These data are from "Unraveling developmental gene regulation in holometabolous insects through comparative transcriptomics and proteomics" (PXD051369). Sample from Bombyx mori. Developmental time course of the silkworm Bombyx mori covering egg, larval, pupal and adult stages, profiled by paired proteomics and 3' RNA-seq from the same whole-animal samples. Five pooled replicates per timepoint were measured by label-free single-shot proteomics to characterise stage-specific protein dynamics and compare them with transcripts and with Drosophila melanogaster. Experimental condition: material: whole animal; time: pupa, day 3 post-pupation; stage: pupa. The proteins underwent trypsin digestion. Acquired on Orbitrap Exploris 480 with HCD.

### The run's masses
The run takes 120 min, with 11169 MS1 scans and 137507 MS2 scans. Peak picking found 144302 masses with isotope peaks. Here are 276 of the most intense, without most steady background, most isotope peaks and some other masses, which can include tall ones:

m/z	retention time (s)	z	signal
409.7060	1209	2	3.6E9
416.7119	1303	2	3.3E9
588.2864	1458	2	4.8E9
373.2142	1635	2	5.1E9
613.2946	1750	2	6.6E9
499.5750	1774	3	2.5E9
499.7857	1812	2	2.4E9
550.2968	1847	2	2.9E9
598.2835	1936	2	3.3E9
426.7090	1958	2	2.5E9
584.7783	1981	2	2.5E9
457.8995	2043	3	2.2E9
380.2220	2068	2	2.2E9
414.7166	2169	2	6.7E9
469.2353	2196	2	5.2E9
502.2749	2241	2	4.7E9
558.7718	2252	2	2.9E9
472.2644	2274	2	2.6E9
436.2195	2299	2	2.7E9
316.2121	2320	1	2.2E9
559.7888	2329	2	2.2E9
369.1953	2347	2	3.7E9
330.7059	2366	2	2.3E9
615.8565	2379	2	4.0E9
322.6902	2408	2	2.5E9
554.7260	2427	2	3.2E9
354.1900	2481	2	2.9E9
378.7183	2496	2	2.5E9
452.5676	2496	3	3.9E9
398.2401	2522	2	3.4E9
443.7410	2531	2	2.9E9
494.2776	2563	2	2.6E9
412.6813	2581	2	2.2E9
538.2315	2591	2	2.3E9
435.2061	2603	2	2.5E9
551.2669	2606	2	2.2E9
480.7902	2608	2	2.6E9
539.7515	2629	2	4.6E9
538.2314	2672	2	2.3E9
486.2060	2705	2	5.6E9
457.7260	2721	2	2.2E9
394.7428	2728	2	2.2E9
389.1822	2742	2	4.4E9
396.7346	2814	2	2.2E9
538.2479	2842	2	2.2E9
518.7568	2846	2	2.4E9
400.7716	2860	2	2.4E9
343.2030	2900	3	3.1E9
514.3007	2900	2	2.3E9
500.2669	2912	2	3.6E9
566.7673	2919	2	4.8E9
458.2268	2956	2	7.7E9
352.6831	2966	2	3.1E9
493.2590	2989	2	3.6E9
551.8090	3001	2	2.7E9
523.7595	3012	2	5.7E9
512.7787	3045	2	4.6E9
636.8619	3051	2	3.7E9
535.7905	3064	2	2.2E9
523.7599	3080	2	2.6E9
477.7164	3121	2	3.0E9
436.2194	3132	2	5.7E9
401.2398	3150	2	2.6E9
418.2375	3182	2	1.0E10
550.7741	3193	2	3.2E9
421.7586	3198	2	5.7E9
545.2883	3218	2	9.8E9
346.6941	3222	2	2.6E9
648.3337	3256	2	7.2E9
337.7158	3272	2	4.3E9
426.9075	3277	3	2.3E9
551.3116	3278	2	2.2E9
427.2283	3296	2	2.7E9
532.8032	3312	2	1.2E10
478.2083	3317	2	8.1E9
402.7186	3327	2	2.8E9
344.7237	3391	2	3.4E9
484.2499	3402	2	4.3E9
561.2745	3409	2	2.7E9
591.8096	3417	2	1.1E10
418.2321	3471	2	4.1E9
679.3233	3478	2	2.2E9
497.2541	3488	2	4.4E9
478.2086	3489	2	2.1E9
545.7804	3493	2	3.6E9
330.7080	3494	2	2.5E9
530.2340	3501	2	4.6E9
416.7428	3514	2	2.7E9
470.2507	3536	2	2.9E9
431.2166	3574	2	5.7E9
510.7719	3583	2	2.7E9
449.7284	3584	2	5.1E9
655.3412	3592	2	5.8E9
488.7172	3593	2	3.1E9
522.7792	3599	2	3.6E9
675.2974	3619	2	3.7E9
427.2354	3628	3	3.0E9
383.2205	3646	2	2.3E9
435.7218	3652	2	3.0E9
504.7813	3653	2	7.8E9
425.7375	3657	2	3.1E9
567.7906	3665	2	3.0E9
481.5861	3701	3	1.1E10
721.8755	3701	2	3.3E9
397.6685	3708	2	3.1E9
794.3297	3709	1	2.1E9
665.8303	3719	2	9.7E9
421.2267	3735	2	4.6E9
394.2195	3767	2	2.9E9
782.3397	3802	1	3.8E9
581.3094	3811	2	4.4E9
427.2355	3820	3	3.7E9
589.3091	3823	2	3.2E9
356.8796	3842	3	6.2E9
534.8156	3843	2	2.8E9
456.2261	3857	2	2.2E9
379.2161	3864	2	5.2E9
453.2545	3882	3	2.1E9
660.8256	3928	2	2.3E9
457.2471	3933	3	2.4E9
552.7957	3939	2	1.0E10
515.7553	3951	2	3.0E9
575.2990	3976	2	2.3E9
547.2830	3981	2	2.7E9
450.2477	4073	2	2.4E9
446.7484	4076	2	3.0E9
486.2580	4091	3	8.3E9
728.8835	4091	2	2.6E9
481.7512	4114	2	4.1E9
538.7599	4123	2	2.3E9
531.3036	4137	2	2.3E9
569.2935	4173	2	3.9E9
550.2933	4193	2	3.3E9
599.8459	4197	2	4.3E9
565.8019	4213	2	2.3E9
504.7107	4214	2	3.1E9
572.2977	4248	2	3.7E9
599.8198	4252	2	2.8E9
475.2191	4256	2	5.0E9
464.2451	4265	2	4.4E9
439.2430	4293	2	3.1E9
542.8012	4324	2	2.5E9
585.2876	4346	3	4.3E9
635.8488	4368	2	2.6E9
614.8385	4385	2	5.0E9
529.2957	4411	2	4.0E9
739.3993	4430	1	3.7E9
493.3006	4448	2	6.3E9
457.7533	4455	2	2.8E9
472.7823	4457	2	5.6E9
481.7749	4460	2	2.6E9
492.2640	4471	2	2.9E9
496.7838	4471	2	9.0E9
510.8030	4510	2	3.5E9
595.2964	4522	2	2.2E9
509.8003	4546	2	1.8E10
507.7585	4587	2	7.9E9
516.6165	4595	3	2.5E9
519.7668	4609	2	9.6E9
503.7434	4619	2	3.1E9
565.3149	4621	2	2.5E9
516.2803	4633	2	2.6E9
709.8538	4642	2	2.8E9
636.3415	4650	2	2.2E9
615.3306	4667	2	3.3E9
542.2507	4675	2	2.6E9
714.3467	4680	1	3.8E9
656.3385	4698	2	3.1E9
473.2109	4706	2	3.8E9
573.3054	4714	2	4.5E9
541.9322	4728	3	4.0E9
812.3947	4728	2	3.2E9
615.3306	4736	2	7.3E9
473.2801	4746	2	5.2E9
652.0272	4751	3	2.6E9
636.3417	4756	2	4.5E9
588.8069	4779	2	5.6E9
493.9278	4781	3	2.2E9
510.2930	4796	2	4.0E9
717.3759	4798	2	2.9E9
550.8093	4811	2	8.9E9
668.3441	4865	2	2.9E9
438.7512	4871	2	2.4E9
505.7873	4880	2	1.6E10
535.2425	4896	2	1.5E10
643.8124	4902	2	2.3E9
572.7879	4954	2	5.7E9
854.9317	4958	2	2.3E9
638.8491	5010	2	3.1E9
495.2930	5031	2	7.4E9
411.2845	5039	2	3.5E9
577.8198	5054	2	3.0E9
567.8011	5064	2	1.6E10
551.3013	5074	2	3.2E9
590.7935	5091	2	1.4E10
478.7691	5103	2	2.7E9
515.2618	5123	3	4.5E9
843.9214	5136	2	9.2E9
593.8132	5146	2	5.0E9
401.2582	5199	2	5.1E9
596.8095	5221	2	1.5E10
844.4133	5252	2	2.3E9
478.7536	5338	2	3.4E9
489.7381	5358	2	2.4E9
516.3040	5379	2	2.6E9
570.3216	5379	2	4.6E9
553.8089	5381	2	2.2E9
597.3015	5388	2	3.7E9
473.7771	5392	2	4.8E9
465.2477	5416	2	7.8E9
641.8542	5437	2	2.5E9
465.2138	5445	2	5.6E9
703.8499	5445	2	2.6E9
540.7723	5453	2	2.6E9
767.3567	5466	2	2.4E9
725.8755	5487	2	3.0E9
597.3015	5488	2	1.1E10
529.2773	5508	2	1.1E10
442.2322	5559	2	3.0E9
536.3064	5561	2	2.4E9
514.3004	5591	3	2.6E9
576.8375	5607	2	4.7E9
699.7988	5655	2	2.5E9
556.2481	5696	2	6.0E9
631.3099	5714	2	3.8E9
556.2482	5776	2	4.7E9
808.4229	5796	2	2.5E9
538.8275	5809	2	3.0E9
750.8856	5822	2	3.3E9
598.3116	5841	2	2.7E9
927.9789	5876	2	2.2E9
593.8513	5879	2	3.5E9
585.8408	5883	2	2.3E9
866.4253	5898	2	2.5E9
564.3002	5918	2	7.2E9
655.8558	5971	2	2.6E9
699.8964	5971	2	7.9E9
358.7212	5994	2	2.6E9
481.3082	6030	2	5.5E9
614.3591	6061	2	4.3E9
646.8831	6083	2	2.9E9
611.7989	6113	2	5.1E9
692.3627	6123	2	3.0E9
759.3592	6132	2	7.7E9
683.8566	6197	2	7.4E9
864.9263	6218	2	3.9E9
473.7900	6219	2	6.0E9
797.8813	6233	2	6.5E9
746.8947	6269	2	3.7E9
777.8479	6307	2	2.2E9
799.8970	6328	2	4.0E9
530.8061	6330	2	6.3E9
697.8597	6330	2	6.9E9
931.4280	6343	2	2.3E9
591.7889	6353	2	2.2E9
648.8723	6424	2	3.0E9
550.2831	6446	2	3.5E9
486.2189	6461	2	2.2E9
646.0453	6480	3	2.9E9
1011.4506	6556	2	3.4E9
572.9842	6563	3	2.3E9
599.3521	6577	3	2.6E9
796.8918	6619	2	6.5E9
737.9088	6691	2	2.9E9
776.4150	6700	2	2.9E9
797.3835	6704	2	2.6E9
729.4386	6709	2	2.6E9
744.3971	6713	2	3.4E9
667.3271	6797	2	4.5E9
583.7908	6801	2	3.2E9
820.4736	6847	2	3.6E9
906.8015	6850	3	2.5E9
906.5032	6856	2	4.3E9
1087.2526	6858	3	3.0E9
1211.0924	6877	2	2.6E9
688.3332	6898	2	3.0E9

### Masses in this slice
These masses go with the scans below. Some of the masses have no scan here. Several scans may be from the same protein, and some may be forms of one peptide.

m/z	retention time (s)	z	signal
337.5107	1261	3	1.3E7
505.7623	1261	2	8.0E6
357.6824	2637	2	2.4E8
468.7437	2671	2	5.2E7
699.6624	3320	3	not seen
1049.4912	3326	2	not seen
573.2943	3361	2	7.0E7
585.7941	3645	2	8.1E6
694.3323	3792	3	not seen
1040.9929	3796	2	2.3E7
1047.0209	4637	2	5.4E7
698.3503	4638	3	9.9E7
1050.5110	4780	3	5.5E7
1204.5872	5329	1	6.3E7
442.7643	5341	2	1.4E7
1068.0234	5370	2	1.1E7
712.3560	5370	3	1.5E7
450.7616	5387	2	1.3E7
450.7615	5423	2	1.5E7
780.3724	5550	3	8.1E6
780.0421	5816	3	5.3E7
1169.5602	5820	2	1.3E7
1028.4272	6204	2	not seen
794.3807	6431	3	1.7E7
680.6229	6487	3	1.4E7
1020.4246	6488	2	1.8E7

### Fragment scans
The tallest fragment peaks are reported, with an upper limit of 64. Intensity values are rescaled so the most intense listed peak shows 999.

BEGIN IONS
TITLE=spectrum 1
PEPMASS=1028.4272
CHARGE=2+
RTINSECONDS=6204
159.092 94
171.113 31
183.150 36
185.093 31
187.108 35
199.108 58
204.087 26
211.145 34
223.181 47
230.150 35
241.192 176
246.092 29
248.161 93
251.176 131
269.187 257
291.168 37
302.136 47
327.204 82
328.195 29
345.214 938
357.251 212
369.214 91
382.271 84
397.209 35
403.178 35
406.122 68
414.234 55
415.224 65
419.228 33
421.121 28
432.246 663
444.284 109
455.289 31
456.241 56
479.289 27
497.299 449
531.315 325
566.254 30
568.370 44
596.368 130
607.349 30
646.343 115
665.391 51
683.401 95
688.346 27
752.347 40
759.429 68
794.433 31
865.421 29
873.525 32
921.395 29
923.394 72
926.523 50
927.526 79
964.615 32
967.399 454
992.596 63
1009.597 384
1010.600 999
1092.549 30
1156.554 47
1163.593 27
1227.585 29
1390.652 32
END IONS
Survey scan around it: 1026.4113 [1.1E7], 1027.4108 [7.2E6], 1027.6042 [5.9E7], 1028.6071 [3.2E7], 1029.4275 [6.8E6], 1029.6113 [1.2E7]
Leading candidate: MNC[Carbamidomethyl]MEYAYQLWM[Oxidation]QGSK (0.90)
From: a variant or close relative of 30K protein 3 (H9B436)
Peak annotations: 159.09 imm. W, 406.12 b3, 1156.55 y9, 752.35 y6, 291.17 y3, 419.23 y4, 1390.65 y11, 566.25 y5, 1092.55 y9-CH4SO, 246.09 b2, 865.42 y7, 1227.59 y10, 1163.59 y10-CH4SO, 688.35 y6-CH4SO

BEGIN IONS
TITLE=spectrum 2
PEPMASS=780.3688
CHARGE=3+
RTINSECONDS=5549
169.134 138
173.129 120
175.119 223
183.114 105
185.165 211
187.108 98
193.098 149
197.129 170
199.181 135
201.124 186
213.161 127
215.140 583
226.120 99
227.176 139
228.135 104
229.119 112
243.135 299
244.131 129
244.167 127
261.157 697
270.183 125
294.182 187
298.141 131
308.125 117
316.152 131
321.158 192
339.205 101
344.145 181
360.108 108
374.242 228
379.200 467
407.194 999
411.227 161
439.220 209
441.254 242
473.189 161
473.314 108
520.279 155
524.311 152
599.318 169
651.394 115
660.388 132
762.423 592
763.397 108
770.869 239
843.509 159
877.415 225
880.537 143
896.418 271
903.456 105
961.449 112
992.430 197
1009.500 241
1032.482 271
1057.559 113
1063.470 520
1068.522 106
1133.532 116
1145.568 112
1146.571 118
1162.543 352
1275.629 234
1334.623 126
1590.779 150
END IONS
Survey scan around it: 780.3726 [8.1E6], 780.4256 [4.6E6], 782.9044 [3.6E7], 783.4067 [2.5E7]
Leading candidate: LEDDLYN[Deamidated]SILVADYDHSVEK (0.95)
From: 30K protein 3 (H9B436)
Peak annotations: 215.14 a2, 1063.47 y9, 1162.54 y10, 243.14 b2, 1032.48 b18²⁺, 1275.63 y11, 877.42 y7, 992.43 y8, 344.15 internal DDL, 599.32 y5, 473.19 b4, 1590.78 y14, 316.15 internal N[Deamidated]SI, 298.14 internal N[Deamidated]SI-H2O, 360.11 internal EDD

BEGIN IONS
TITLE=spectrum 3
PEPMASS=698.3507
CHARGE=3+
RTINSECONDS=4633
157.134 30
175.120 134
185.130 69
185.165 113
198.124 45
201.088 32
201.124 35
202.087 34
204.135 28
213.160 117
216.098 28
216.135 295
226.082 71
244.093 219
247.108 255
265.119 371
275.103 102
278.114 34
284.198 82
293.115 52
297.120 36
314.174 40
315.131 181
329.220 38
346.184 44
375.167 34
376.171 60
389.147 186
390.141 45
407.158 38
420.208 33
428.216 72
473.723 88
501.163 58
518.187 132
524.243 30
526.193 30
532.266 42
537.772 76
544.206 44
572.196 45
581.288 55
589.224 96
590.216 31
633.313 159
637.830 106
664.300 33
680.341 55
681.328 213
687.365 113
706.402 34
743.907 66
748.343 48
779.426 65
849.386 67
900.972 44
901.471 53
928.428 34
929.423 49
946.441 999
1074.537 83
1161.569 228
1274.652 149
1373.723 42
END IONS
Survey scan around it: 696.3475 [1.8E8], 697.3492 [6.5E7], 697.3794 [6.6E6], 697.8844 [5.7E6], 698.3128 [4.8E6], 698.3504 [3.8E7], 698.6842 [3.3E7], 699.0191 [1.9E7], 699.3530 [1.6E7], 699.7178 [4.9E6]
Leading candidate: EYNEALVLSKPTDTWGNR (0.99)
From: a variant or close relative of 30K protein 3 (H9B436)
Peak annotations: 946.44 y8, 265.12 a2, 216.14 internal SK, 1161.57 y10, 244.09 internal NE, 389.15 b3-H2O, 315.13 internal NEA, 633.31 y5, 1274.65 y11, 175.12 y1, 518.19 b4-H2O, 213.16 internal LV, 185.17 internal LV-CO, 687.37 y12²⁺, 637.83 y11²⁺, 275.10 b2-H2O, 589.22 b5-H2O, 473.72 y8²⁺, 1074.54 y9, 284.20 internal ALV, 537.77 y9²⁺, 428.22 internal NEAL, 226.08 internal NE-H2O, 185.13 internal AL, 849.39 y7, 743.91 y13²⁺, 779.43 y14²⁺, 581.29 y10²⁺, 901.47 y16²⁺ M+1, 293.12 b2, 929.42 y8-NH3, 748.34 y6, 198.12 internal SK-H2O, 346.18 y3, 900.97 y16²⁺, 532.27 y4, 1373.72 y12, 314.17 internal EAL, 329.22 internal LSK, 407.16 b3, 297.12 internal NEA-H2O, 201.12 internal LS, 928.43 y8-H2O, 278.11 internal YN, 201.09 internal EA, 590.22 b5-NH3, 157.13 internal AL-CO, 216.10 internal NE-CO

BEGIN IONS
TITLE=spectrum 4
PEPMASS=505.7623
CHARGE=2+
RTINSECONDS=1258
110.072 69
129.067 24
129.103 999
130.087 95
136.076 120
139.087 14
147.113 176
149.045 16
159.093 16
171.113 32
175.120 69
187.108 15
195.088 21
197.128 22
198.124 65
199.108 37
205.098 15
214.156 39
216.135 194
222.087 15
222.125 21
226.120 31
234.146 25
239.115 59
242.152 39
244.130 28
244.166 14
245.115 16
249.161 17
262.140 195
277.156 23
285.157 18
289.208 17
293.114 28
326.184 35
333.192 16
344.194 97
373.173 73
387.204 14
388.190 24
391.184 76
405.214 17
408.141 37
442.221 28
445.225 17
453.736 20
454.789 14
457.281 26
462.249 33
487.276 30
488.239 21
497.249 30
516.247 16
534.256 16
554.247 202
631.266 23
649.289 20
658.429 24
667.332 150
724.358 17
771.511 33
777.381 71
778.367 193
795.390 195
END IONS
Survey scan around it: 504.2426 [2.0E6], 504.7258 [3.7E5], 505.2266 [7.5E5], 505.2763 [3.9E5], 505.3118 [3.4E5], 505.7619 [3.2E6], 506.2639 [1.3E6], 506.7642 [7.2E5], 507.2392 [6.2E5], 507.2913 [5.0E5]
Leading candidate: SKQIYEDK (0.99)
From: 30K protein 3 (H9B436)
Peak annotations: 129.10 y1-H2O, 554.25 y4, 262.14 y2, 795.39 y6, 216.14 b2, 778.37 y6-NH3, 147.11 y1, 667.33 y5, 136.08 imm. Y, 344.19 b3, 130.09 y1-NH3, 391.18 y3, 373.17 y3-H2O, 777.38 y6-H2O, 198.12 b2-H2O, 214.16 internal QI-CO, 242.15 internal QI, 199.11 b2-NH3, 408.14 internal YED, 326.18 b3-H2O, 462.25 y7²⁺, 497.25 precursor-NH3²⁺, 293.11 internal YE, 244.13 y2-H2O, 457.28 b4, 277.16 internal IY, 453.74 y7-NH3²⁺, 249.16 internal IY-CO, 405.21 internal QIY, 534.26 internal QIYE, 245.12 y2-NH3

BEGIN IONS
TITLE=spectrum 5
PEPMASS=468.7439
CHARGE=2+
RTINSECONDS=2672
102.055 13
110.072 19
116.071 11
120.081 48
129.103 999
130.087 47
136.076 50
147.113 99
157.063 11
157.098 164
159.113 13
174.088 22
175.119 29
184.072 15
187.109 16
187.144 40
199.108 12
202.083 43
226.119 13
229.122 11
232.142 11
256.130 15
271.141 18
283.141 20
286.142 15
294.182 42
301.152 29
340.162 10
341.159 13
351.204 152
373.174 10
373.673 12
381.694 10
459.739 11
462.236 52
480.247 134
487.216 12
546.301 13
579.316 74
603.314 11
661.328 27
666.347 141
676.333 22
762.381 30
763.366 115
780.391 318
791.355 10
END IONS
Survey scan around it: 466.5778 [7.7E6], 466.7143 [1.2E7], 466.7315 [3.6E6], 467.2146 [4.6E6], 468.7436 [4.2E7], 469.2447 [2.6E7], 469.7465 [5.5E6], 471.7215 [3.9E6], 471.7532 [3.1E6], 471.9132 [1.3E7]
Leading candidate: GVNSVEGFK (0.99)
From: a variant or close relative of 30K protein 3 (H9B436)
Peak annotations: 129.10 a2, 780.39 y7, 157.10 b2, 351.20 y3, 666.35 y6, 480.25 y4, 763.37 y7-NH3, 147.11 y1, 579.32 y5, 462.24 y4-H2O, 120.08 imm. F, 130.09 y1-NH3, 202.08 internal NS, 294.18 y2, 762.38 y7-H2O, 301.15 internal VNS, 174.09 internal NS-CO, 283.14 internal VNS-H2O, 271.14 b3, 187.11 internal SV, 184.07 internal NS-H2O, 286.14 internal VEG, 159.11 internal SV-CO, 102.06 imm. E, 459.74 precursor-H2O²⁺, 340.16 b4-H2O, 381.69 y7-H2O²⁺, 373.17 internal SVEG

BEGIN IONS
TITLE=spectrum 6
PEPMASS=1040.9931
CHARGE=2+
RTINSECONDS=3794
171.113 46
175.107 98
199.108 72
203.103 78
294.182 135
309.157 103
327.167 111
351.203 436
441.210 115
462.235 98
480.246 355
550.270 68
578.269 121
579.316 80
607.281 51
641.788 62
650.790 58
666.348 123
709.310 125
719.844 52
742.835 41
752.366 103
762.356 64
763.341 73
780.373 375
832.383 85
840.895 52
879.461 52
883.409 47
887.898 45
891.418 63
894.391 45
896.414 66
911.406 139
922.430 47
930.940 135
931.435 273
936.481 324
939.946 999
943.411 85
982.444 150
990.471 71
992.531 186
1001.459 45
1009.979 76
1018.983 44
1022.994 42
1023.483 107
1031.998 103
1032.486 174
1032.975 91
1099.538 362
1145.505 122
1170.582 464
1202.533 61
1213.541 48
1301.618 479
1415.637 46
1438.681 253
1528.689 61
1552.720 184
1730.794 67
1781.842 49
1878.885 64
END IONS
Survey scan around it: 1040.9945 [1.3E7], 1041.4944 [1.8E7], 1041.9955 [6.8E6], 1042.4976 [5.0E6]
Against scan 5, this peptide measures about 1144.50 Da heavier. Recurring here: scan 5's y2, y3, y4, y5 and y6. Moved by the same mass: scan 5's b3 to 1415.64 (b13 here).
Leading candidate: TTPTQNHMAYGVNSVEGFK (0.99)
From: a variant or close relative of 30K protein 3 (H9B436)
Peak annotations: 939.95 y17²⁺, 1170.58 y11, 351.20 y3, 780.37 b7, 1099.54 y10, 480.25 y4, 936.48 y9, 931.44 y17-NH3²⁺, 1438.68 y13, 1552.72 y14, 1032.49 precursor-NH3²⁺, 982.44 b9, 911.41 b8, 930.94 y17-H2O²⁺, 294.18 y2, 709.31 internal PTQNHM, 666.35 y6, 1145.51 b10, 578.27 internal PTQNH, 441.21 internal PTQN, 327.17 internal PTQ, 309.16 internal PTQ-H2O, 1032.00 precursor-H2O²⁺, 752.37 a7, 175.11 a2, 462.24 y4-H2O, 832.38 y15-NH3²⁺, 579.32 y5, 203.10 b2, 763.34 b7-NH3, 199.11 internal TP, 990.47 y18²⁺, 550.27 y10²⁺, 1730.79 b16, 762.36 b7-H2O, 1878.89 y17, 891.42 y16²⁺, 1202.53 b11, 719.84 y13²⁺, 879.46 y8, 840.90 y15²⁺, 1781.84 y16, 883.41 a8, 1415.64 b13, 171.11 internal TP-CO, 742.84 b14-H2O²⁺

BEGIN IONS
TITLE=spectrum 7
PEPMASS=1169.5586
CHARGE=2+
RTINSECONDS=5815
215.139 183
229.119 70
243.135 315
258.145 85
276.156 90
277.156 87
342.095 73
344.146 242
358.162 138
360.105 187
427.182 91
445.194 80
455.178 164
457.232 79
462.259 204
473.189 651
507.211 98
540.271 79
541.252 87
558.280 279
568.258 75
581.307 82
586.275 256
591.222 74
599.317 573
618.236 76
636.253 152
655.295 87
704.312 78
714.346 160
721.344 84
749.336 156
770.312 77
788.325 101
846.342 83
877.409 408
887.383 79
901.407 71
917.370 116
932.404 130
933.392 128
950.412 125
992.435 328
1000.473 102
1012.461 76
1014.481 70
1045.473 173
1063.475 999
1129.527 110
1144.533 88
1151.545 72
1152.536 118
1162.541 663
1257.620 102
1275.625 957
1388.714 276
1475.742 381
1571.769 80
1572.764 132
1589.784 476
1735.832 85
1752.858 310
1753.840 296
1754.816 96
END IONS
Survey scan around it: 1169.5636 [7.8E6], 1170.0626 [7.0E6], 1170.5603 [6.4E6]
Against scan 2, the neutral mass is about 0.98 Da lighter. The peaks in common include that scan's b2, b4, y5, y7, y8 and y10. Moved by the same mass: that scan's y14 to 1589.78.
Leading candidate: LEDDLYNSILVADYDHSVEK (0.99)
From: 30K protein 3 (H9B436)
Peak annotations: 1162.54 y10, 473.19 b4, 599.32 y5, 1589.78 y14, 877.41 y7, 1475.74 y13, 992.44 y8, 243.14 b2, 1752.86 y15, 558.28 a5, 1388.71 y12, 586.28 b5, 344.15 internal DDL, 462.26 y4, 360.11 internal EDD, 215.14 a2, 455.18 b4-H2O, 714.35 y6, 749.34 b6, 358.16 b3, 1572.76 y14-NH3, 932.40 b8-H2O, 933.39 b8-NH3, 950.41 b8, 507.21 internal DDLY, 276.16 y2, 1144.53 y10-H2O, 277.16 internal LY, 1735.83 y15-NH3, 258.15 y2-H2O, 721.34 a6, 581.31 y5-H2O, 445.19 a4, 1571.77 y14-H2O, 568.26 b5-H2O, 342.10 internal EDD-H2O, 229.12 internal DL

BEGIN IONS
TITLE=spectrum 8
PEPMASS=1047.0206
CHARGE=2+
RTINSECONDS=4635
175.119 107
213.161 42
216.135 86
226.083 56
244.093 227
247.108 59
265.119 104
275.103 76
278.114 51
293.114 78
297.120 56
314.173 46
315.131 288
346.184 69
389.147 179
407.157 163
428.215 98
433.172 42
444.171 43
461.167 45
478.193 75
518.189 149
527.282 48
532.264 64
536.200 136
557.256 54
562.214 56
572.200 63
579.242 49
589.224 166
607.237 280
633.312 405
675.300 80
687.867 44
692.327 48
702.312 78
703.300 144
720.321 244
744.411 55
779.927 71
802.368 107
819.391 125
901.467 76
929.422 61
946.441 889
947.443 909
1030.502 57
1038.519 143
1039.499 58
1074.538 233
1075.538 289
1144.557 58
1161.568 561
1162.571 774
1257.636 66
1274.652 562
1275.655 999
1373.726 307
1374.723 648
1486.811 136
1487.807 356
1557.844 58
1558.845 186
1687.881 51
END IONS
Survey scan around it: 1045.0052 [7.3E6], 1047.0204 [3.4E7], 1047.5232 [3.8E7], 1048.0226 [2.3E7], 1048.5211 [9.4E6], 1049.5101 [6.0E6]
The same neutral mass as scan 3, at another charge and at about the same time. Shared peaks include scan 3's y3, y4, y5, y8, y9, y10, y11 and y12.
Leading candidate: EYNEALVLSKPTDTWGNR (0.99)
From: a variant or close relative of 30K protein 3 (H9B436)
Peak annotations: 947.44 y8 M+1, 946.44 y8, 1162.57 y10 M+1, 1274.65 y11, 1161.57 y10, 633.31 y5, 1373.73 y12, 1075.54 y9 M+1, 315.13 internal NEA, 607.24 b5, 720.32 b6, 1074.54 y9, 244.09 internal NE, 389.15 b3-H2O, 589.22 b5-H2O, 407.16 b3, 518.19 b4-H2O, 703.30 b6-NH3, 536.20 b4, 1486.81 y13, 819.39 b7, 175.12 y1, 802.37 b7-NH3, 265.12 a2, 428.22 internal NEAL, 216.14 internal SK, 293.11 b2, 702.31 b6-H2O, 275.10 b2-H2O, 478.19 internal YNEA, 346.18 y3, 1257.64 y11-NH3, 532.26 y4, 929.42 y8-NH3, 1557.84 y14, 297.12 internal NEA-H2O, 226.08 internal NE-H2O, 278.11 internal YN, 579.24 a5, 692.33 a6, 314.17 internal EAL, 213.16 internal LV

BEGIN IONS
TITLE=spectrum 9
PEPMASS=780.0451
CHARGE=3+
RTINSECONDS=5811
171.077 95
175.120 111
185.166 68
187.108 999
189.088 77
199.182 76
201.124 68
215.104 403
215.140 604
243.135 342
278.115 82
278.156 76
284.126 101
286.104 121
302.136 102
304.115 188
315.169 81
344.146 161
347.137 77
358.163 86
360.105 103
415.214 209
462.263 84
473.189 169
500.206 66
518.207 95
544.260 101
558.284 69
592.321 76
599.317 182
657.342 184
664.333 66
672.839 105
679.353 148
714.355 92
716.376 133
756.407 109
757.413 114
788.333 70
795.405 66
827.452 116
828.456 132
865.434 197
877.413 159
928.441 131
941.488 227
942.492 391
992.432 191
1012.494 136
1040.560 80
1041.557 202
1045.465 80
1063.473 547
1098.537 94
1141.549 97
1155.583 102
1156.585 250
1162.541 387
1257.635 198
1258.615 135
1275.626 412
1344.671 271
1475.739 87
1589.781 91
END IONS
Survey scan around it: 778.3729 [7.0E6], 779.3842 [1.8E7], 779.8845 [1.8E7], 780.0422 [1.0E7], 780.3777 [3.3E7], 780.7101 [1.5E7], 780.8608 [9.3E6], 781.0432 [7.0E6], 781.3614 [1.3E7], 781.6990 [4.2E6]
The same neutral mass as scan 7, in a different charge state and at about the same time. Recurring here: scan 7's y4, y5, y6, y7, y8, y10, y13 and y14.
Leading candidate: LEDDLYNSILVADYDHSVEK (0.99)
From: 30K protein 3 (H9B436)
Peak annotations: 215.14 a2, 1162.54 y10, 243.14 b2, 1257.64 b11-H2O, 992.43 y8, 599.32 y5, 473.19 b4, 344.15 internal DDL, 877.41 y7, 1258.62 b11-NH3, 360.11 internal EDD, 714.36 y6, 1589.78 y14, 1475.74 y13, 358.16 b3, 462.26 y4, 315.17 internal NSI, 795.41 y14²⁺
Likely co-fragmented peptide: DVSTDVNAVLEHMK/2 at m/z 779.38, with 215.10 b2, 278.16 y2, 302.14 b3, 415.21 y3, 518.21 b5, 544.26 y4, 657.34 y5, 756.41 y6, 827.45 y7, 941.49 y8, 1040.56 y9, 1155.58 y10

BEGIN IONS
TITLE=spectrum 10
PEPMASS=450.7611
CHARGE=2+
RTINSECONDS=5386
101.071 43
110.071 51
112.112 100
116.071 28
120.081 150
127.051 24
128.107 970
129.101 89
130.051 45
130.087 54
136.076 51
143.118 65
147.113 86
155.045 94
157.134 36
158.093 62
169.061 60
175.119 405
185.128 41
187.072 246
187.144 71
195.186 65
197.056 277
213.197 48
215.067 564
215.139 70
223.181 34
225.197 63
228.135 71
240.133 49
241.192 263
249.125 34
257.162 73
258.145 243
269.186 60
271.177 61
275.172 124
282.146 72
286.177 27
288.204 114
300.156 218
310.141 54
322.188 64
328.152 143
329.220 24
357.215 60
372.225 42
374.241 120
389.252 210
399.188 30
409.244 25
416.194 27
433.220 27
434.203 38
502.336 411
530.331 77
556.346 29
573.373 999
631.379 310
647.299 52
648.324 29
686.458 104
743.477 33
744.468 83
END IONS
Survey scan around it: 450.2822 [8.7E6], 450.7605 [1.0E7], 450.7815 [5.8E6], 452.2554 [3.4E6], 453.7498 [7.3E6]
Leading candidate: [Acetyl]-DGLALTLR (0.80)
From: a variant or close relative of 30K protein 3 (H9B436), if the peptide is right
Peak annotations: 573.37 y5, 215.07 b2, 502.34 y4, 175.12 y1, 197.06 b2-H2O, 187.07 a2, 300.16 a3, 389.25 y3, 328.15 b3, 288.20 y2, 686.46 y6, 187.14 internal LT-CO, 215.14 internal LT, 158.09 y1-NH3, 271.18 y2-NH3, 310.14 b3-H2O, 130.05 a1, 372.23 y3-NH3, 185.13 internal LA, 157.13 internal LA-CO, 743.48 y7, 399.19 b4, 556.35 y5-NH3, 286.18 internal ALT

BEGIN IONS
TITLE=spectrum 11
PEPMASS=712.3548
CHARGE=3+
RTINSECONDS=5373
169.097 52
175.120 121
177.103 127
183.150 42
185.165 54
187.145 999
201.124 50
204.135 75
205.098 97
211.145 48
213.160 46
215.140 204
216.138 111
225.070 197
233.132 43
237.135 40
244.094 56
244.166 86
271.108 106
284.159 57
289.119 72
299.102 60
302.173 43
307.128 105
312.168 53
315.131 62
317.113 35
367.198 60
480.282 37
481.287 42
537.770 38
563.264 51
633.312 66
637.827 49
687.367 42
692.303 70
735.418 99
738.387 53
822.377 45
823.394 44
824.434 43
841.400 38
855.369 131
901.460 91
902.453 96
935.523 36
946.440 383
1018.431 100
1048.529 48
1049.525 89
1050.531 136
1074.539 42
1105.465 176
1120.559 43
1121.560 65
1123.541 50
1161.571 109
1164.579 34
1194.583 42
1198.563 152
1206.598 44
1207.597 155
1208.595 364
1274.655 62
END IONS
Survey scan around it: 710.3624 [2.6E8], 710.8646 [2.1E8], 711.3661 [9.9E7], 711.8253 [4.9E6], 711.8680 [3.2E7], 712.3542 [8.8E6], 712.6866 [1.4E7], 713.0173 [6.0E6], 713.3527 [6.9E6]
Leading candidate: [Acetyl]-EYNEALVLSKPTDTWGNR (0.35)
From: a variant or close relative of 30K protein 3 (H9B436), if the peptide is right
Peak annotations: 946.44 y8, 175.12 y1, 1161.57 y10, 307.13 a2, 633.31 y5, 1274.66 y11, 637.83 y11²⁺, 1074.54 y9, 687.37 y12²⁺, 537.77 y9²⁺, 317.11 b2-H2O

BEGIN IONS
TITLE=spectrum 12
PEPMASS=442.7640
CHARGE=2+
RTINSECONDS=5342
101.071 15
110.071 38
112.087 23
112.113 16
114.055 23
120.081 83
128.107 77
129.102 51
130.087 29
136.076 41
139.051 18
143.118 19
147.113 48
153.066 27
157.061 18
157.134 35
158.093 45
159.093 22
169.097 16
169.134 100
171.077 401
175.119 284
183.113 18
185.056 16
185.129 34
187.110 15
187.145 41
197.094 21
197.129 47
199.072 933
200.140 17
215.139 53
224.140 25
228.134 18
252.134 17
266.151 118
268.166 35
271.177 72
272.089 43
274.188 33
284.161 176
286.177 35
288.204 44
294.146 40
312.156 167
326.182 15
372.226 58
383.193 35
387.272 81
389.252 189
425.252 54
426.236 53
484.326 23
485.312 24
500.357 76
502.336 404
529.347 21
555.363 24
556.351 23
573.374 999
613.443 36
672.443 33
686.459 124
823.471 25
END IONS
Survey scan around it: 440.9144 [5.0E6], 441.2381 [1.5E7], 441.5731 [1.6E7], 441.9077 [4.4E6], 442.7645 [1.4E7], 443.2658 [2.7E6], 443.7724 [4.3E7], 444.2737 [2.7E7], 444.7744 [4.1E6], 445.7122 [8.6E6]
Leading candidate: [Delta:H(2)C(2)]-DGLALTLR (0.85)
From: a variant or close relative of 30K protein 3 (H9B436)
Peak annotations: 573.37 y5, 199.07 b2, 502.34 y4, 171.08 a2, 175.12 y1, 389.25 y3, 284.16 a3, 312.16 b3, 686.46 y6, 271.18 y2-NH3, 372.23 y3-NH3, 215.14 internal LT, 197.13 internal LT-H2O, 158.09 y1-NH3, 288.20 y2, 187.15 internal LT-CO, 294.15 b3-H2O, 383.19 b4, 157.13 internal LA-CO, 286.18 internal ALT, 268.17 internal ALT-H2O, 185.13 internal LA, 555.36 y5-H2O, 485.31 y4-NH3, 556.35 y5-NH3, 484.33 y4-H2O, 114.06 a1, 112.09 imm. R-NH3

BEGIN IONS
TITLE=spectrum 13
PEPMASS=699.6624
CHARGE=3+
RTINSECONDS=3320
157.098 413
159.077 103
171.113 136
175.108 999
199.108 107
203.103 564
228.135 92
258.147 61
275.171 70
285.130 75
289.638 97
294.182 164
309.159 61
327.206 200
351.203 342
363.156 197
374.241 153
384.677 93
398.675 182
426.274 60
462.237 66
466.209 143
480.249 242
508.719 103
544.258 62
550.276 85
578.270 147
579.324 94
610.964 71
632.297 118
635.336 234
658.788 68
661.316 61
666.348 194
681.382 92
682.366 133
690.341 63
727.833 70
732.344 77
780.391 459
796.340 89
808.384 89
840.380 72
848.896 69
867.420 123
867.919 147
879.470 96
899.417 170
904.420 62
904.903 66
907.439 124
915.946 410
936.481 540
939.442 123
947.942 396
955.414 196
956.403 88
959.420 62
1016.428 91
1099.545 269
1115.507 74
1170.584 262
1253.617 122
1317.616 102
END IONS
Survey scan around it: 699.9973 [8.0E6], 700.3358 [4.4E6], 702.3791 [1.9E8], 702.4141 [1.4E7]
Relative to scan 6, this peptide measures about 15.99 Da heavier. Shared peaks include scan 6's y2, y3, y4, y6, y9, y10, y10²⁺ and y11. Shifted by that mass, divided by the ion's charge: scan 6's y15²⁺ to 848.90, y16²⁺ to 899.42, y17²⁺ to 947.94.
Leading candidate: TTPTQNHM[Oxidation]AYGVNSVEGFK (0.99)
From: a variant or close relative of 30K protein 3 (H9B436)
Peak annotations: 175.11 a2, 203.10 b2, 936.48 y9, 780.39 y7, 157.10 internal GV, 915.95 y17-CH4SO²⁺, 947.94 y17²⁺, 351.20 y3, 1099.55 y10, 1170.58 y11, 480.25 y4, 666.35 y6, 899.42 y16²⁺, 294.18 y2, 867.92 y16-CH4SO²⁺ M+1, 578.27 internal PTQNH, 171.11 internal TP-CO, 867.42 y16-CH4SO²⁺, 1253.62 y12-CH4SO, 632.30 y17³⁺, 199.11 internal TP, 1317.62 y12, 550.28 y10²⁺, 840.38 y15-NH3²⁺, 848.90 y15²⁺, 462.24 y4-H2O

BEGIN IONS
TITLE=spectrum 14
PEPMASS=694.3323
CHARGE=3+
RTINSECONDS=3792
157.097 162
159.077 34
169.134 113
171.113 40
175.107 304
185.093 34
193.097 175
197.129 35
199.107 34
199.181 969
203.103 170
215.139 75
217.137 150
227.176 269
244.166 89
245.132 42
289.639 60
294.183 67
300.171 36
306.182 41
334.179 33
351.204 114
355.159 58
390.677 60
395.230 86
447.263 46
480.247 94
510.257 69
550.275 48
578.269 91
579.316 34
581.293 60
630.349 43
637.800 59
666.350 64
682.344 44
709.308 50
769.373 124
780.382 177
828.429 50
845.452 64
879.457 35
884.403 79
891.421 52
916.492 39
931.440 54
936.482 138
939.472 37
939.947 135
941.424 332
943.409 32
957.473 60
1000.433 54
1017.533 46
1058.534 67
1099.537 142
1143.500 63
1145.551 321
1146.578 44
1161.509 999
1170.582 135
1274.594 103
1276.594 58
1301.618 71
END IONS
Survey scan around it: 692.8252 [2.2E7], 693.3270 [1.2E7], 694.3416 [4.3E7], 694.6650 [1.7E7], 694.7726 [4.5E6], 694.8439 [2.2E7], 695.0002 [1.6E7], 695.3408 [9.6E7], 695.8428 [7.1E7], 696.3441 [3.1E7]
The same neutral mass as scan 6, at another charge and at about the same time. Shared peaks include that scan's y6, y8, y9, y10, y10²⁺, y11, y16²⁺ and y17²⁺.
Leading candidate: TTPTQNHMAYGVNSVEGFK (0.99)
From: a variant or close relative of 30K protein 3 (H9B436)
Peak annotations: 175.11 a2, 203.10 b2, 1099.54 y10, 936.48 y9, 939.95 y17²⁺, 1170.58 y11, 351.20 y3, 480.25 y4, 578.27 internal PTQNH, 294.18 y2, 666.35 y6, 931.44 y17-NH3²⁺, 891.42 y16²⁺, 709.31 internal PTQNHM, 550.28 y10²⁺, 879.46 y8, 185.09 b2-H2O, 579.32 y5, 334.18 y3-NH3

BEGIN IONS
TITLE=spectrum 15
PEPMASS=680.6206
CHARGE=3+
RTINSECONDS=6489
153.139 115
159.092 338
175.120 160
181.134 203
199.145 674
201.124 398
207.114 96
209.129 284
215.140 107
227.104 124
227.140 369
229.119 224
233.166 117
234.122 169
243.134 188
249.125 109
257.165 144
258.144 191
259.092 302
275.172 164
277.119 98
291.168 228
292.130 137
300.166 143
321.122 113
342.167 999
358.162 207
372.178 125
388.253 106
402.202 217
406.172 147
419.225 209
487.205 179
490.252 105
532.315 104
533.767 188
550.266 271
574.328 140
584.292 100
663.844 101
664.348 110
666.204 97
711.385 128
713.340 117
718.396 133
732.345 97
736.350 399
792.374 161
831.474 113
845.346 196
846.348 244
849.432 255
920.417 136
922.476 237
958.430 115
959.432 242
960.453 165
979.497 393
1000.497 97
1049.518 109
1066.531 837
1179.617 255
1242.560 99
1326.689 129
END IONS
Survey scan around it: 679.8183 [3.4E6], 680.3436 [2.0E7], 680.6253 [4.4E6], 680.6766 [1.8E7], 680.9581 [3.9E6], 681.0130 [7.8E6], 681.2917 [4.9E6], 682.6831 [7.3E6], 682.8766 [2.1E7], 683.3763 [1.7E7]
Compared with scan 1, the neutral mass is about 16.00 Da lighter. Recurring here: scan 1's y3 and y4. Shifted by that mass: that scan's y5 to 550.27, y6 to 736.35, y7 to 849.43.
Leading candidate: MNC[Carbamidomethyl]MEYAYQLWMQGSK (0.90)
From: a variant or close relative of 30K protein 3 (H9B436)
Peak annotations: 736.35 y6, 159.09 imm. W, 550.27 y5, 849.43 y7, 291.17 y3, 402.20 y4-NH3, 419.23 y4, 960.45 y8-NH3, 666.20 b5

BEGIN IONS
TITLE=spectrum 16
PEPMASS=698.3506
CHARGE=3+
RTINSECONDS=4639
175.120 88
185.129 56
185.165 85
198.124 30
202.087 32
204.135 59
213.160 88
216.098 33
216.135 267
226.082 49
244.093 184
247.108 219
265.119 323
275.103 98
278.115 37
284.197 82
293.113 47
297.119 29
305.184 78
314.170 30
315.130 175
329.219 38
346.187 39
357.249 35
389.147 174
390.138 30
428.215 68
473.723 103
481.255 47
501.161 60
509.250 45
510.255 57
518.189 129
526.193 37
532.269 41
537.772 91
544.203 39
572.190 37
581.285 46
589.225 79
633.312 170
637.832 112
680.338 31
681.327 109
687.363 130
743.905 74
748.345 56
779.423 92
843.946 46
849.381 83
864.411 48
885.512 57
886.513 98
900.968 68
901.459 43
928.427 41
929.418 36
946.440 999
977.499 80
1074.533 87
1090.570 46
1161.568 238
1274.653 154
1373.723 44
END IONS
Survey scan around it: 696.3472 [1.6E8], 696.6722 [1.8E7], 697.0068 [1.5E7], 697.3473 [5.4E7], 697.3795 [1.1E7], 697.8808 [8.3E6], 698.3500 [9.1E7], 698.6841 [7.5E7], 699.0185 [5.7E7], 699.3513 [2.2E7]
The same precursor as scan 3 and at about the same time. Shared peaks include scan 3's y10²⁺, y11, y11²⁺, y12, y12²⁺, y13²⁺, y14²⁺ and y16²⁺.
Leading candidate: EYNEALVLSKPTDTWGNR (0.99)
From: a variant or close relative of 30K protein 3 (H9B436)
Peak annotations: 946.44 y8, 265.12 a2, 216.14 internal SK, 1161.57 y10, 244.09 internal NE, 315.13 internal NEA, 389.15 b3-H2O, 633.31 y5, 1274.65 y11, 687.36 y12²⁺, 518.19 b4-H2O, 637.83 y11²⁺, 473.72 y8²⁺, 275.10 b2-H2O, 779.42 y14²⁺, 537.77 y9²⁺, 175.12 y1, 213.16 internal LV, 1074.53 y9, 185.17 internal LV-CO, 849.38 y7, 284.20 internal ALV, 589.23 b5-H2O, 743.91 y13²⁺, 428.22 internal NEAL, 900.97 y16²⁺, 185.13 internal AL, 748.35 y6, 226.08 internal NE-H2O, 293.11 b2, 581.29 y10²⁺, 843.95 y15²⁺, 1373.72 y12, 532.27 y4, 928.43 y8-H2O, 346.19 y3, 329.22 internal LSK, 278.12 internal YN, 929.42 y8-NH3, 216.10 internal NE-CO, 198.12 internal SK-H2O, 314.17 internal EAL, 297.12 internal NEA-H2O

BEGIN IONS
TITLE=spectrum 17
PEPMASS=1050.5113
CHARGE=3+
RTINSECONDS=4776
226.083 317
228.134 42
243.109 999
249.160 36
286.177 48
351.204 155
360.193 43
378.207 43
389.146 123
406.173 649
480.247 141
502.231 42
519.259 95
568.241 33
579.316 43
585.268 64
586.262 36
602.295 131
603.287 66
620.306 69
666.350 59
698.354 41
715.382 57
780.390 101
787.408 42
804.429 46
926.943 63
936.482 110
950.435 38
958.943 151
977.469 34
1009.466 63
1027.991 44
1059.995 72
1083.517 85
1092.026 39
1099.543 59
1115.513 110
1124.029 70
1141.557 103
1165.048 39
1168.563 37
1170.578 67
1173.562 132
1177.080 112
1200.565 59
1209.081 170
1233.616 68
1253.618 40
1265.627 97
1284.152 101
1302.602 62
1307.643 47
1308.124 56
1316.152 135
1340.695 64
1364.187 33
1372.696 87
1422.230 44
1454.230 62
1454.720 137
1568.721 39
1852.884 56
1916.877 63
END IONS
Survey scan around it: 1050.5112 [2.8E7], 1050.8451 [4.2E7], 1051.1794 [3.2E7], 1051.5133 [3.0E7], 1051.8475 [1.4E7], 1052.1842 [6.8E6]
Leading candidate: no peptide assigned

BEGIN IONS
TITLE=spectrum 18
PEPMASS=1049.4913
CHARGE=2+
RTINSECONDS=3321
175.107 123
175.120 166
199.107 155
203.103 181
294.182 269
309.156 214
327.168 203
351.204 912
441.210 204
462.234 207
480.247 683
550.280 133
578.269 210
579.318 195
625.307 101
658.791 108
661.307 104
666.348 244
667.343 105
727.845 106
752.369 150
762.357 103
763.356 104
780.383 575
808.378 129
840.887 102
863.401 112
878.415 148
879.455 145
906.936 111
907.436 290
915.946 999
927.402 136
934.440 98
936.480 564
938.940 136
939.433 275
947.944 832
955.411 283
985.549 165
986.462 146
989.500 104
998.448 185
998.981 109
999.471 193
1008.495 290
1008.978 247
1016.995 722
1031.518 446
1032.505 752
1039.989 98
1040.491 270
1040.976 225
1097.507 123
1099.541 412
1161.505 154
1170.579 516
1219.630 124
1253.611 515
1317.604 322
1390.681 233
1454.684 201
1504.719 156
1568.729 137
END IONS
Leading candidate: TTPTQNHM[Oxidation]AYGVNSVEGFK via the M+1 peak (0.99)
From: a variant or close relative of 30K protein 3 (H9B436)
Peak annotations: 915.95 y17-CH4SO²⁺, 351.20 y3, 947.94 y17²⁺, 1017.00 precursor-CH4SO²⁺, 480.25 y4, 780.38 y7, 936.48 y9, 1170.58 y11, 1099.54 y10, 1317.60 b12, 939.43 y17-NH3²⁺, 1040.49 precursor-NH3²⁺, 294.18 y2, 666.35 y6, 1390.68 y13-CH4SO, 309.16 internal PTQ-H2O, 578.27 internal PTQNH, 462.23 y4-H2O, 441.21 internal PTQN, 327.17 internal PTQ, 1454.68 y13, 579.32 y5, 998.45 b9, 203.10 b2, 1504.72 y14-CH4SO, 199.11 internal TP, 1161.51 b10, 879.46 y8, 1568.73 y14, 938.94 y17-H2O²⁺, 927.40 b8, 550.28 y10²⁺, 175.11 a2, 1097.51 b10-CH4SO, 863.40 b8-CH4SO, 727.85 y13²⁺, 763.36 y7-NH3, 762.36 b7-H2O, 1039.99 precursor-H2O²⁺, 934.44 b9-CH4SO

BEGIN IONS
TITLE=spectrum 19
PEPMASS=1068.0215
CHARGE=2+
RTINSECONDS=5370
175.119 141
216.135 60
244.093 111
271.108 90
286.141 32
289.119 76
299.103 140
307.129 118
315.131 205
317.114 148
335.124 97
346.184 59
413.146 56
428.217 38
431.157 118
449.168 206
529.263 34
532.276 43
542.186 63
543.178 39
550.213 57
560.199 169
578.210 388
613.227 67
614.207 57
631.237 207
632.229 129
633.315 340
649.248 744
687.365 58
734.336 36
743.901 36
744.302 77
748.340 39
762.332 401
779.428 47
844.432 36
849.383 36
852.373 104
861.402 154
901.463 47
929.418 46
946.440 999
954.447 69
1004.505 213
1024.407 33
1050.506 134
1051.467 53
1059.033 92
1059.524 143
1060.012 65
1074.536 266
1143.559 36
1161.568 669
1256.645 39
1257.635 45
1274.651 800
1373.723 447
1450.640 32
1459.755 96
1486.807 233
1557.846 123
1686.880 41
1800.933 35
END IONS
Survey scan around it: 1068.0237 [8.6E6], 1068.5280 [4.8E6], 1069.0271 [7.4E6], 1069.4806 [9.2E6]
Compared with scan 3, the neutral mass is about 42.00 Da heavier. Shared peaks include that scan's y8, y9, y10, y11, y12, y12²⁺, y13²⁺ and y14²⁺. Moved by the same mass: that scan's b3 to 449.17.
Leading candidate: [Acetyl]-EYNEALVLSKPTDTWGNR (0.90)
From: a variant or close relative of 30K protein 3 (H9B436)
Peak annotations: 946.44 y8, 1274.65 y11, 649.25 b5, 1161.57 y10, 1373.72 y12, 762.33 b6, 578.21 b4, 633.32 y5, 1074.54 y9, 1486.81 y13, 631.24 b5-H2O, 449.17 b3, 315.13 internal NEA, 560.20 b4-H2O, 861.40 b7, 317.11 b2-H2O, 1059.52 precursor-NH3²⁺, 175.12 y1, 632.23 b5-NH3, 1557.85 y14, 307.13 a2, 431.16 b3-H2O, 244.09 internal NE, 335.12 b2, 216.14 internal SK, 346.18 y3, 687.37 y12²⁺, 550.21 a4, 779.43 y14²⁺, 929.42 y8-NH3, 1257.64 y11-NH3, 1686.88 y15, 1256.65 y11-H2O, 748.34 y6, 428.22 internal NEAL, 734.34 a6, 743.90 y13²⁺, 1143.56 y10-H2O, 849.38 y7, 1800.93 y16, 529.26 y9-NH3²⁺

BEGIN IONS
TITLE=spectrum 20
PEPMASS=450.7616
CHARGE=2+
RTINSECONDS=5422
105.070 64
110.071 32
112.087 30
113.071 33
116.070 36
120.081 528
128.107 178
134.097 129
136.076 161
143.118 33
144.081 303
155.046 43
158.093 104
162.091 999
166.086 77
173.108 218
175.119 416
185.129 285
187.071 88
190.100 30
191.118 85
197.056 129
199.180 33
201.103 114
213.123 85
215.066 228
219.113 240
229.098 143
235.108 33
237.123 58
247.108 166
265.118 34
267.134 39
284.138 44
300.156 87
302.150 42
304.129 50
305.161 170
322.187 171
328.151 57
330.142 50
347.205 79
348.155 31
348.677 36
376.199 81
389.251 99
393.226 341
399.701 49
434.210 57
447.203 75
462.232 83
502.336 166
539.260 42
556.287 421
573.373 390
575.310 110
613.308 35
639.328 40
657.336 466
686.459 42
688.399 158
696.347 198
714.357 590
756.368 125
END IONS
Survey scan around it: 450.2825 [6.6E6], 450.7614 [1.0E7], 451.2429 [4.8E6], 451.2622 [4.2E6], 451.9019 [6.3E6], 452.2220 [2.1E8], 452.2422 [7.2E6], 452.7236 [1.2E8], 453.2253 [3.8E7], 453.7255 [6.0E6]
Compared with scan 12, this peptide measures about 16.00 Da heavier. Recurring here: scan 12's y1, y3, y4, y5 and y6. Shifted by that mass: scan 12's b2 to 215.07, b3 to 328.15.
Leading candidate: [Acetyl]-DGLALTLR (0.65)
From: a variant or close relative of 30K protein 3 (H9B436), if the peptide is right
Peak annotations: 175.12 y1, 573.37 y5, 215.07 b2, 502.34 y4, 197.06 b2-H2O, 158.09 y1-NH3, 389.25 y3, 187.07 a2, 300.16 a3, 328.15 b3, 686.46 y6, 112.09 imm. R-NH3

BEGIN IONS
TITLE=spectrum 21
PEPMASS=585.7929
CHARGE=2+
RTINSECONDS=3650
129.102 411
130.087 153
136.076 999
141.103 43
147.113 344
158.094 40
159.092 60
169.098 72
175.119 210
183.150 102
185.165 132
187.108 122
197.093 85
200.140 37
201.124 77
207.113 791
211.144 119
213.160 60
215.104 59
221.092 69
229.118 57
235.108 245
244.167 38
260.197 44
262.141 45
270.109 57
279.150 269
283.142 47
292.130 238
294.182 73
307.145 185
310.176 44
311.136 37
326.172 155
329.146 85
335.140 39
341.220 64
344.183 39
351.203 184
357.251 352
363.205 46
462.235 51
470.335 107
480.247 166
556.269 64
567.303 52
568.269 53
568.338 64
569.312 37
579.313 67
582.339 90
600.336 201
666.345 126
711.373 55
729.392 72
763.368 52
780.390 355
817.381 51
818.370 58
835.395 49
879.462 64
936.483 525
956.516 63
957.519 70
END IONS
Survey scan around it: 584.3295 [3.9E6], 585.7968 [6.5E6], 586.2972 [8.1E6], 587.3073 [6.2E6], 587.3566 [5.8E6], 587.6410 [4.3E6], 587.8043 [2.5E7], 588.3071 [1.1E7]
Relative to scan 5, this peptide measures about 234.10 Da heavier. Recurring here: scan 5's y1, y2, y3, y4, y5, y6 and y7.
Leading candidate: AYGVNSVEGFK (0.99)
From: a variant or close relative of 30K protein 3 (H9B436)
Peak annotations: 136.08 imm. Y, 207.11 a2, 936.48 y9, 129.10 y1-H2O, 780.39 y7, 147.11 y1, 235.11 b2, 292.13 b3, 351.20 y3, 480.25 y4, 130.09 y1-NH3, 666.35 y6, 187.11 internal SV, 201.12 internal VE-CO, 294.18 y2, 169.10 internal SV-H2O, 221.09 internal YG, 579.31 y5, 879.46 y8, 229.12 internal VE, 763.37 y7-NH3, 462.24 y4-H2O

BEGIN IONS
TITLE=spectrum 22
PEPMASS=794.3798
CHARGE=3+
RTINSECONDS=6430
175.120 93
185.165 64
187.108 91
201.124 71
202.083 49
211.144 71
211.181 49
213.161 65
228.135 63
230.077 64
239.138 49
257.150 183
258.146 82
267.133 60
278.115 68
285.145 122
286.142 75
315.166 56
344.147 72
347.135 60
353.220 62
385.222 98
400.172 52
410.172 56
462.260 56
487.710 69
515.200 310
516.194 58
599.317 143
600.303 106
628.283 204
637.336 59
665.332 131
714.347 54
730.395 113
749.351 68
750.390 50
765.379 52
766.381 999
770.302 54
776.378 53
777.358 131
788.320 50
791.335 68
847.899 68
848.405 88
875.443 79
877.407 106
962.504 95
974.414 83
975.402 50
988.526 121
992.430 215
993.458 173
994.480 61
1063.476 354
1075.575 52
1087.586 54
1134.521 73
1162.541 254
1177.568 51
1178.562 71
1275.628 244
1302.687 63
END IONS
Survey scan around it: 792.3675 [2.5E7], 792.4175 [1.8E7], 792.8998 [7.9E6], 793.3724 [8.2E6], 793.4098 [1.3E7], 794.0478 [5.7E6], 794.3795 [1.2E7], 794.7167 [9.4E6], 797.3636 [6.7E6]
Against scan 9, this peptide measures about 43.00 Da heavier. Recurring here: that scan's y4, y5, y6, y7, y8 and y10. Shifted by that mass: scan 9's b2 to 286.14, b4 to 516.19.
Leading candidate: [Carbamyl]-LEDDLYNSILVADYDHSVEK (0.80)
From: 30K protein 3 (H9B436), if the peptide is right
Peak annotations: 1063.48 y9, 1162.54 y10, 1275.63 y11, 992.43 y8, 599.32 y5, 877.41 y7, 974.41 y8-H2O, 258.15 a2, 286.14 b2, 344.15 internal DDL, 487.71 y8-H2O²⁺, 516.19 b4, 315.17 internal NSI, 462.26 y4, 714.35 y6, 975.40 b8-H2O

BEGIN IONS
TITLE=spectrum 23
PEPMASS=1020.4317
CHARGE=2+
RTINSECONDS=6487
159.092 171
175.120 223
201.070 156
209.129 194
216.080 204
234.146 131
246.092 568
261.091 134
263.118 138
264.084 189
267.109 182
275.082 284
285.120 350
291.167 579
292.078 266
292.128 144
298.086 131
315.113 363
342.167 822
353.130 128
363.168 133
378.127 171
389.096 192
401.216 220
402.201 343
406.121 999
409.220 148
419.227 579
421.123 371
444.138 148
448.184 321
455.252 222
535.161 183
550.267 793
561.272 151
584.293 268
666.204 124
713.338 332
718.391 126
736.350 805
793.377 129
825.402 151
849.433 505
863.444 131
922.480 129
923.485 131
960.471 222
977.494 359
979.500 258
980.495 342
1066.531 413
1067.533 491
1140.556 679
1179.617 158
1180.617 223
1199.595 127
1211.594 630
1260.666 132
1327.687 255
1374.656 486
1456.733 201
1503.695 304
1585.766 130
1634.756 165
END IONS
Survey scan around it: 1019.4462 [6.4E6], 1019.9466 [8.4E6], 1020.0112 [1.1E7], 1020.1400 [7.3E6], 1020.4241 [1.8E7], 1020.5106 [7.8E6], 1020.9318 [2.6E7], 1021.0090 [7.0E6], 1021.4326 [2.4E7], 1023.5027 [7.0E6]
Same neutral mass as scan 15, at another charge and at about the same time. Recurring here: that scan's b5, y3, y4, y5, y6 and y7.
Leading candidate: MNC[Carbamidomethyl]MEYAYQLWMQGSK (0.99)
From: a variant or close relative of 30K protein 3 (H9B436)
Peak annotations: 406.12 b3, 736.35 y6, 550.27 y5, 1140.56 y9, 1211.59 y10, 291.17 y3, 419.23 y4, 246.09 b2, 849.43 y7, 1374.66 y11, 421.12 internal C[Carbamidomethyl]ME, 977.49 y8, 402.20 y4-NH3, 1503.70 y12, 275.08 internal NC[Carbamidomethyl], 292.08 internal C[Carbamidomethyl]M, 960.47 y8-NH3, 401.22 y4-H2O, 389.10 b3-NH3, 264.08 internal C[Carbamidomethyl]M-CO, 159.09 imm. W, 378.13 a3, 1634.76 y13, 292.13 internal YQ, 261.09 internal ME, 363.17 internal AYQ, 234.15 y2, 666.20 b5

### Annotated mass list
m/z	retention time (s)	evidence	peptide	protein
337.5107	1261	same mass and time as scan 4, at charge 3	SKQIYEDK	30K protein 3 (H9B436)
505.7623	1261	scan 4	SKQIYEDK	30K protein 3 (H9B436)
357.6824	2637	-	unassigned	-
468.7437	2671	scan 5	GVNSVEGFK	a variant or close relative of 30K protein 3 (H9B436)
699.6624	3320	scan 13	TTPTQNHM[Oxidation]AYGVNSVEGFK	a variant or close relative of 30K protein 3 (H9B436)
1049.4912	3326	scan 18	TTPTQNHM[Oxidation]AYGVNSVEGFK via the M+1 peak	a variant or close relative of 30K protein 3 (H9B436)
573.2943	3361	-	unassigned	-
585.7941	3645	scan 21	AYGVNSVEGFK	a variant or close relative of 30K protein 3 (H9B436)
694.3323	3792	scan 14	TTPTQNHMAYGVNSVEGFK	a variant or close relative of 30K protein 3 (H9B436)
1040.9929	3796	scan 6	TTPTQNHMAYGVNSVEGFK	a variant or close relative of 30K protein 3 (H9B436)
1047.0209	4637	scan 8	EYNEALVLSKPTDTWGNR	a variant or close relative of 30K protein 3 (H9B436)
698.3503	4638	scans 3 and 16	EYNEALVLSKPTDTWGNR	a variant or close relative of 30K protein 3 (H9B436)
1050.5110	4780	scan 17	unassigned	-
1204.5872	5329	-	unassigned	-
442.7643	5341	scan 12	[Delta:H(2)C(2)]-DGLALTLR	a variant or close relative of 30K protein 3 (H9B436)
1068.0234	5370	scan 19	[Acetyl]-EYNEALVLSKPTDTWGNR	a variant or close relative of 30K protein 3 (H9B436)
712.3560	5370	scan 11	[Acetyl]-EYNEALVLSKPTDTWGNR (only a guess)	a variant or close relative of 30K protein 3 (H9B436), if the peptide is right
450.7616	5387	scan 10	[Acetyl]-DGLALTLR (uncertain)	a variant or close relative of 30K protein 3 (H9B436), if the peptide is right
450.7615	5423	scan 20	[Acetyl]-DGLALTLR (uncertain)	a variant or close relative of 30K protein 3 (H9B436), if the peptide is right
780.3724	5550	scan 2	LEDDLYN[Deamidated]SILVADYDHSVEK	30K protein 3 (H9B436)
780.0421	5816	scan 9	LEDDLYNSILVADYDHSVEK	30K protein 3 (H9B436)
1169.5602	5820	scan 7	LEDDLYNSILVADYDHSVEK	30K protein 3 (H9B436)
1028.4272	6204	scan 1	MNC[Carbamidomethyl]MEYAYQLWM[Oxidation]QGSK	a variant or close relative of 30K protein 3 (H9B436)
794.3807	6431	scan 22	[Carbamyl]-LEDDLYNSILVADYDHSVEK (uncertain)	30K protein 3 (H9B436), if the peptide is right
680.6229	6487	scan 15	MNC[Carbamidomethyl]MEYAYQLWMQGSK	a variant or close relative of 30K protein 3 (H9B436)
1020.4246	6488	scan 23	MNC[Carbamidomethyl]MEYAYQLWMQGSK	a variant or close relative of 30K protein 3 (H9B436)

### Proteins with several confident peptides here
- Scans 1, 2, 3, 4, 5, 6, 7, 8, 9, 12, 13, 14, 15, 16, 18, 19, 21 and 23: 8 peptides of 30K protein 3 (H9B436) or of its close relatives. Scans 10, 11, 20 and 22 may belong here too.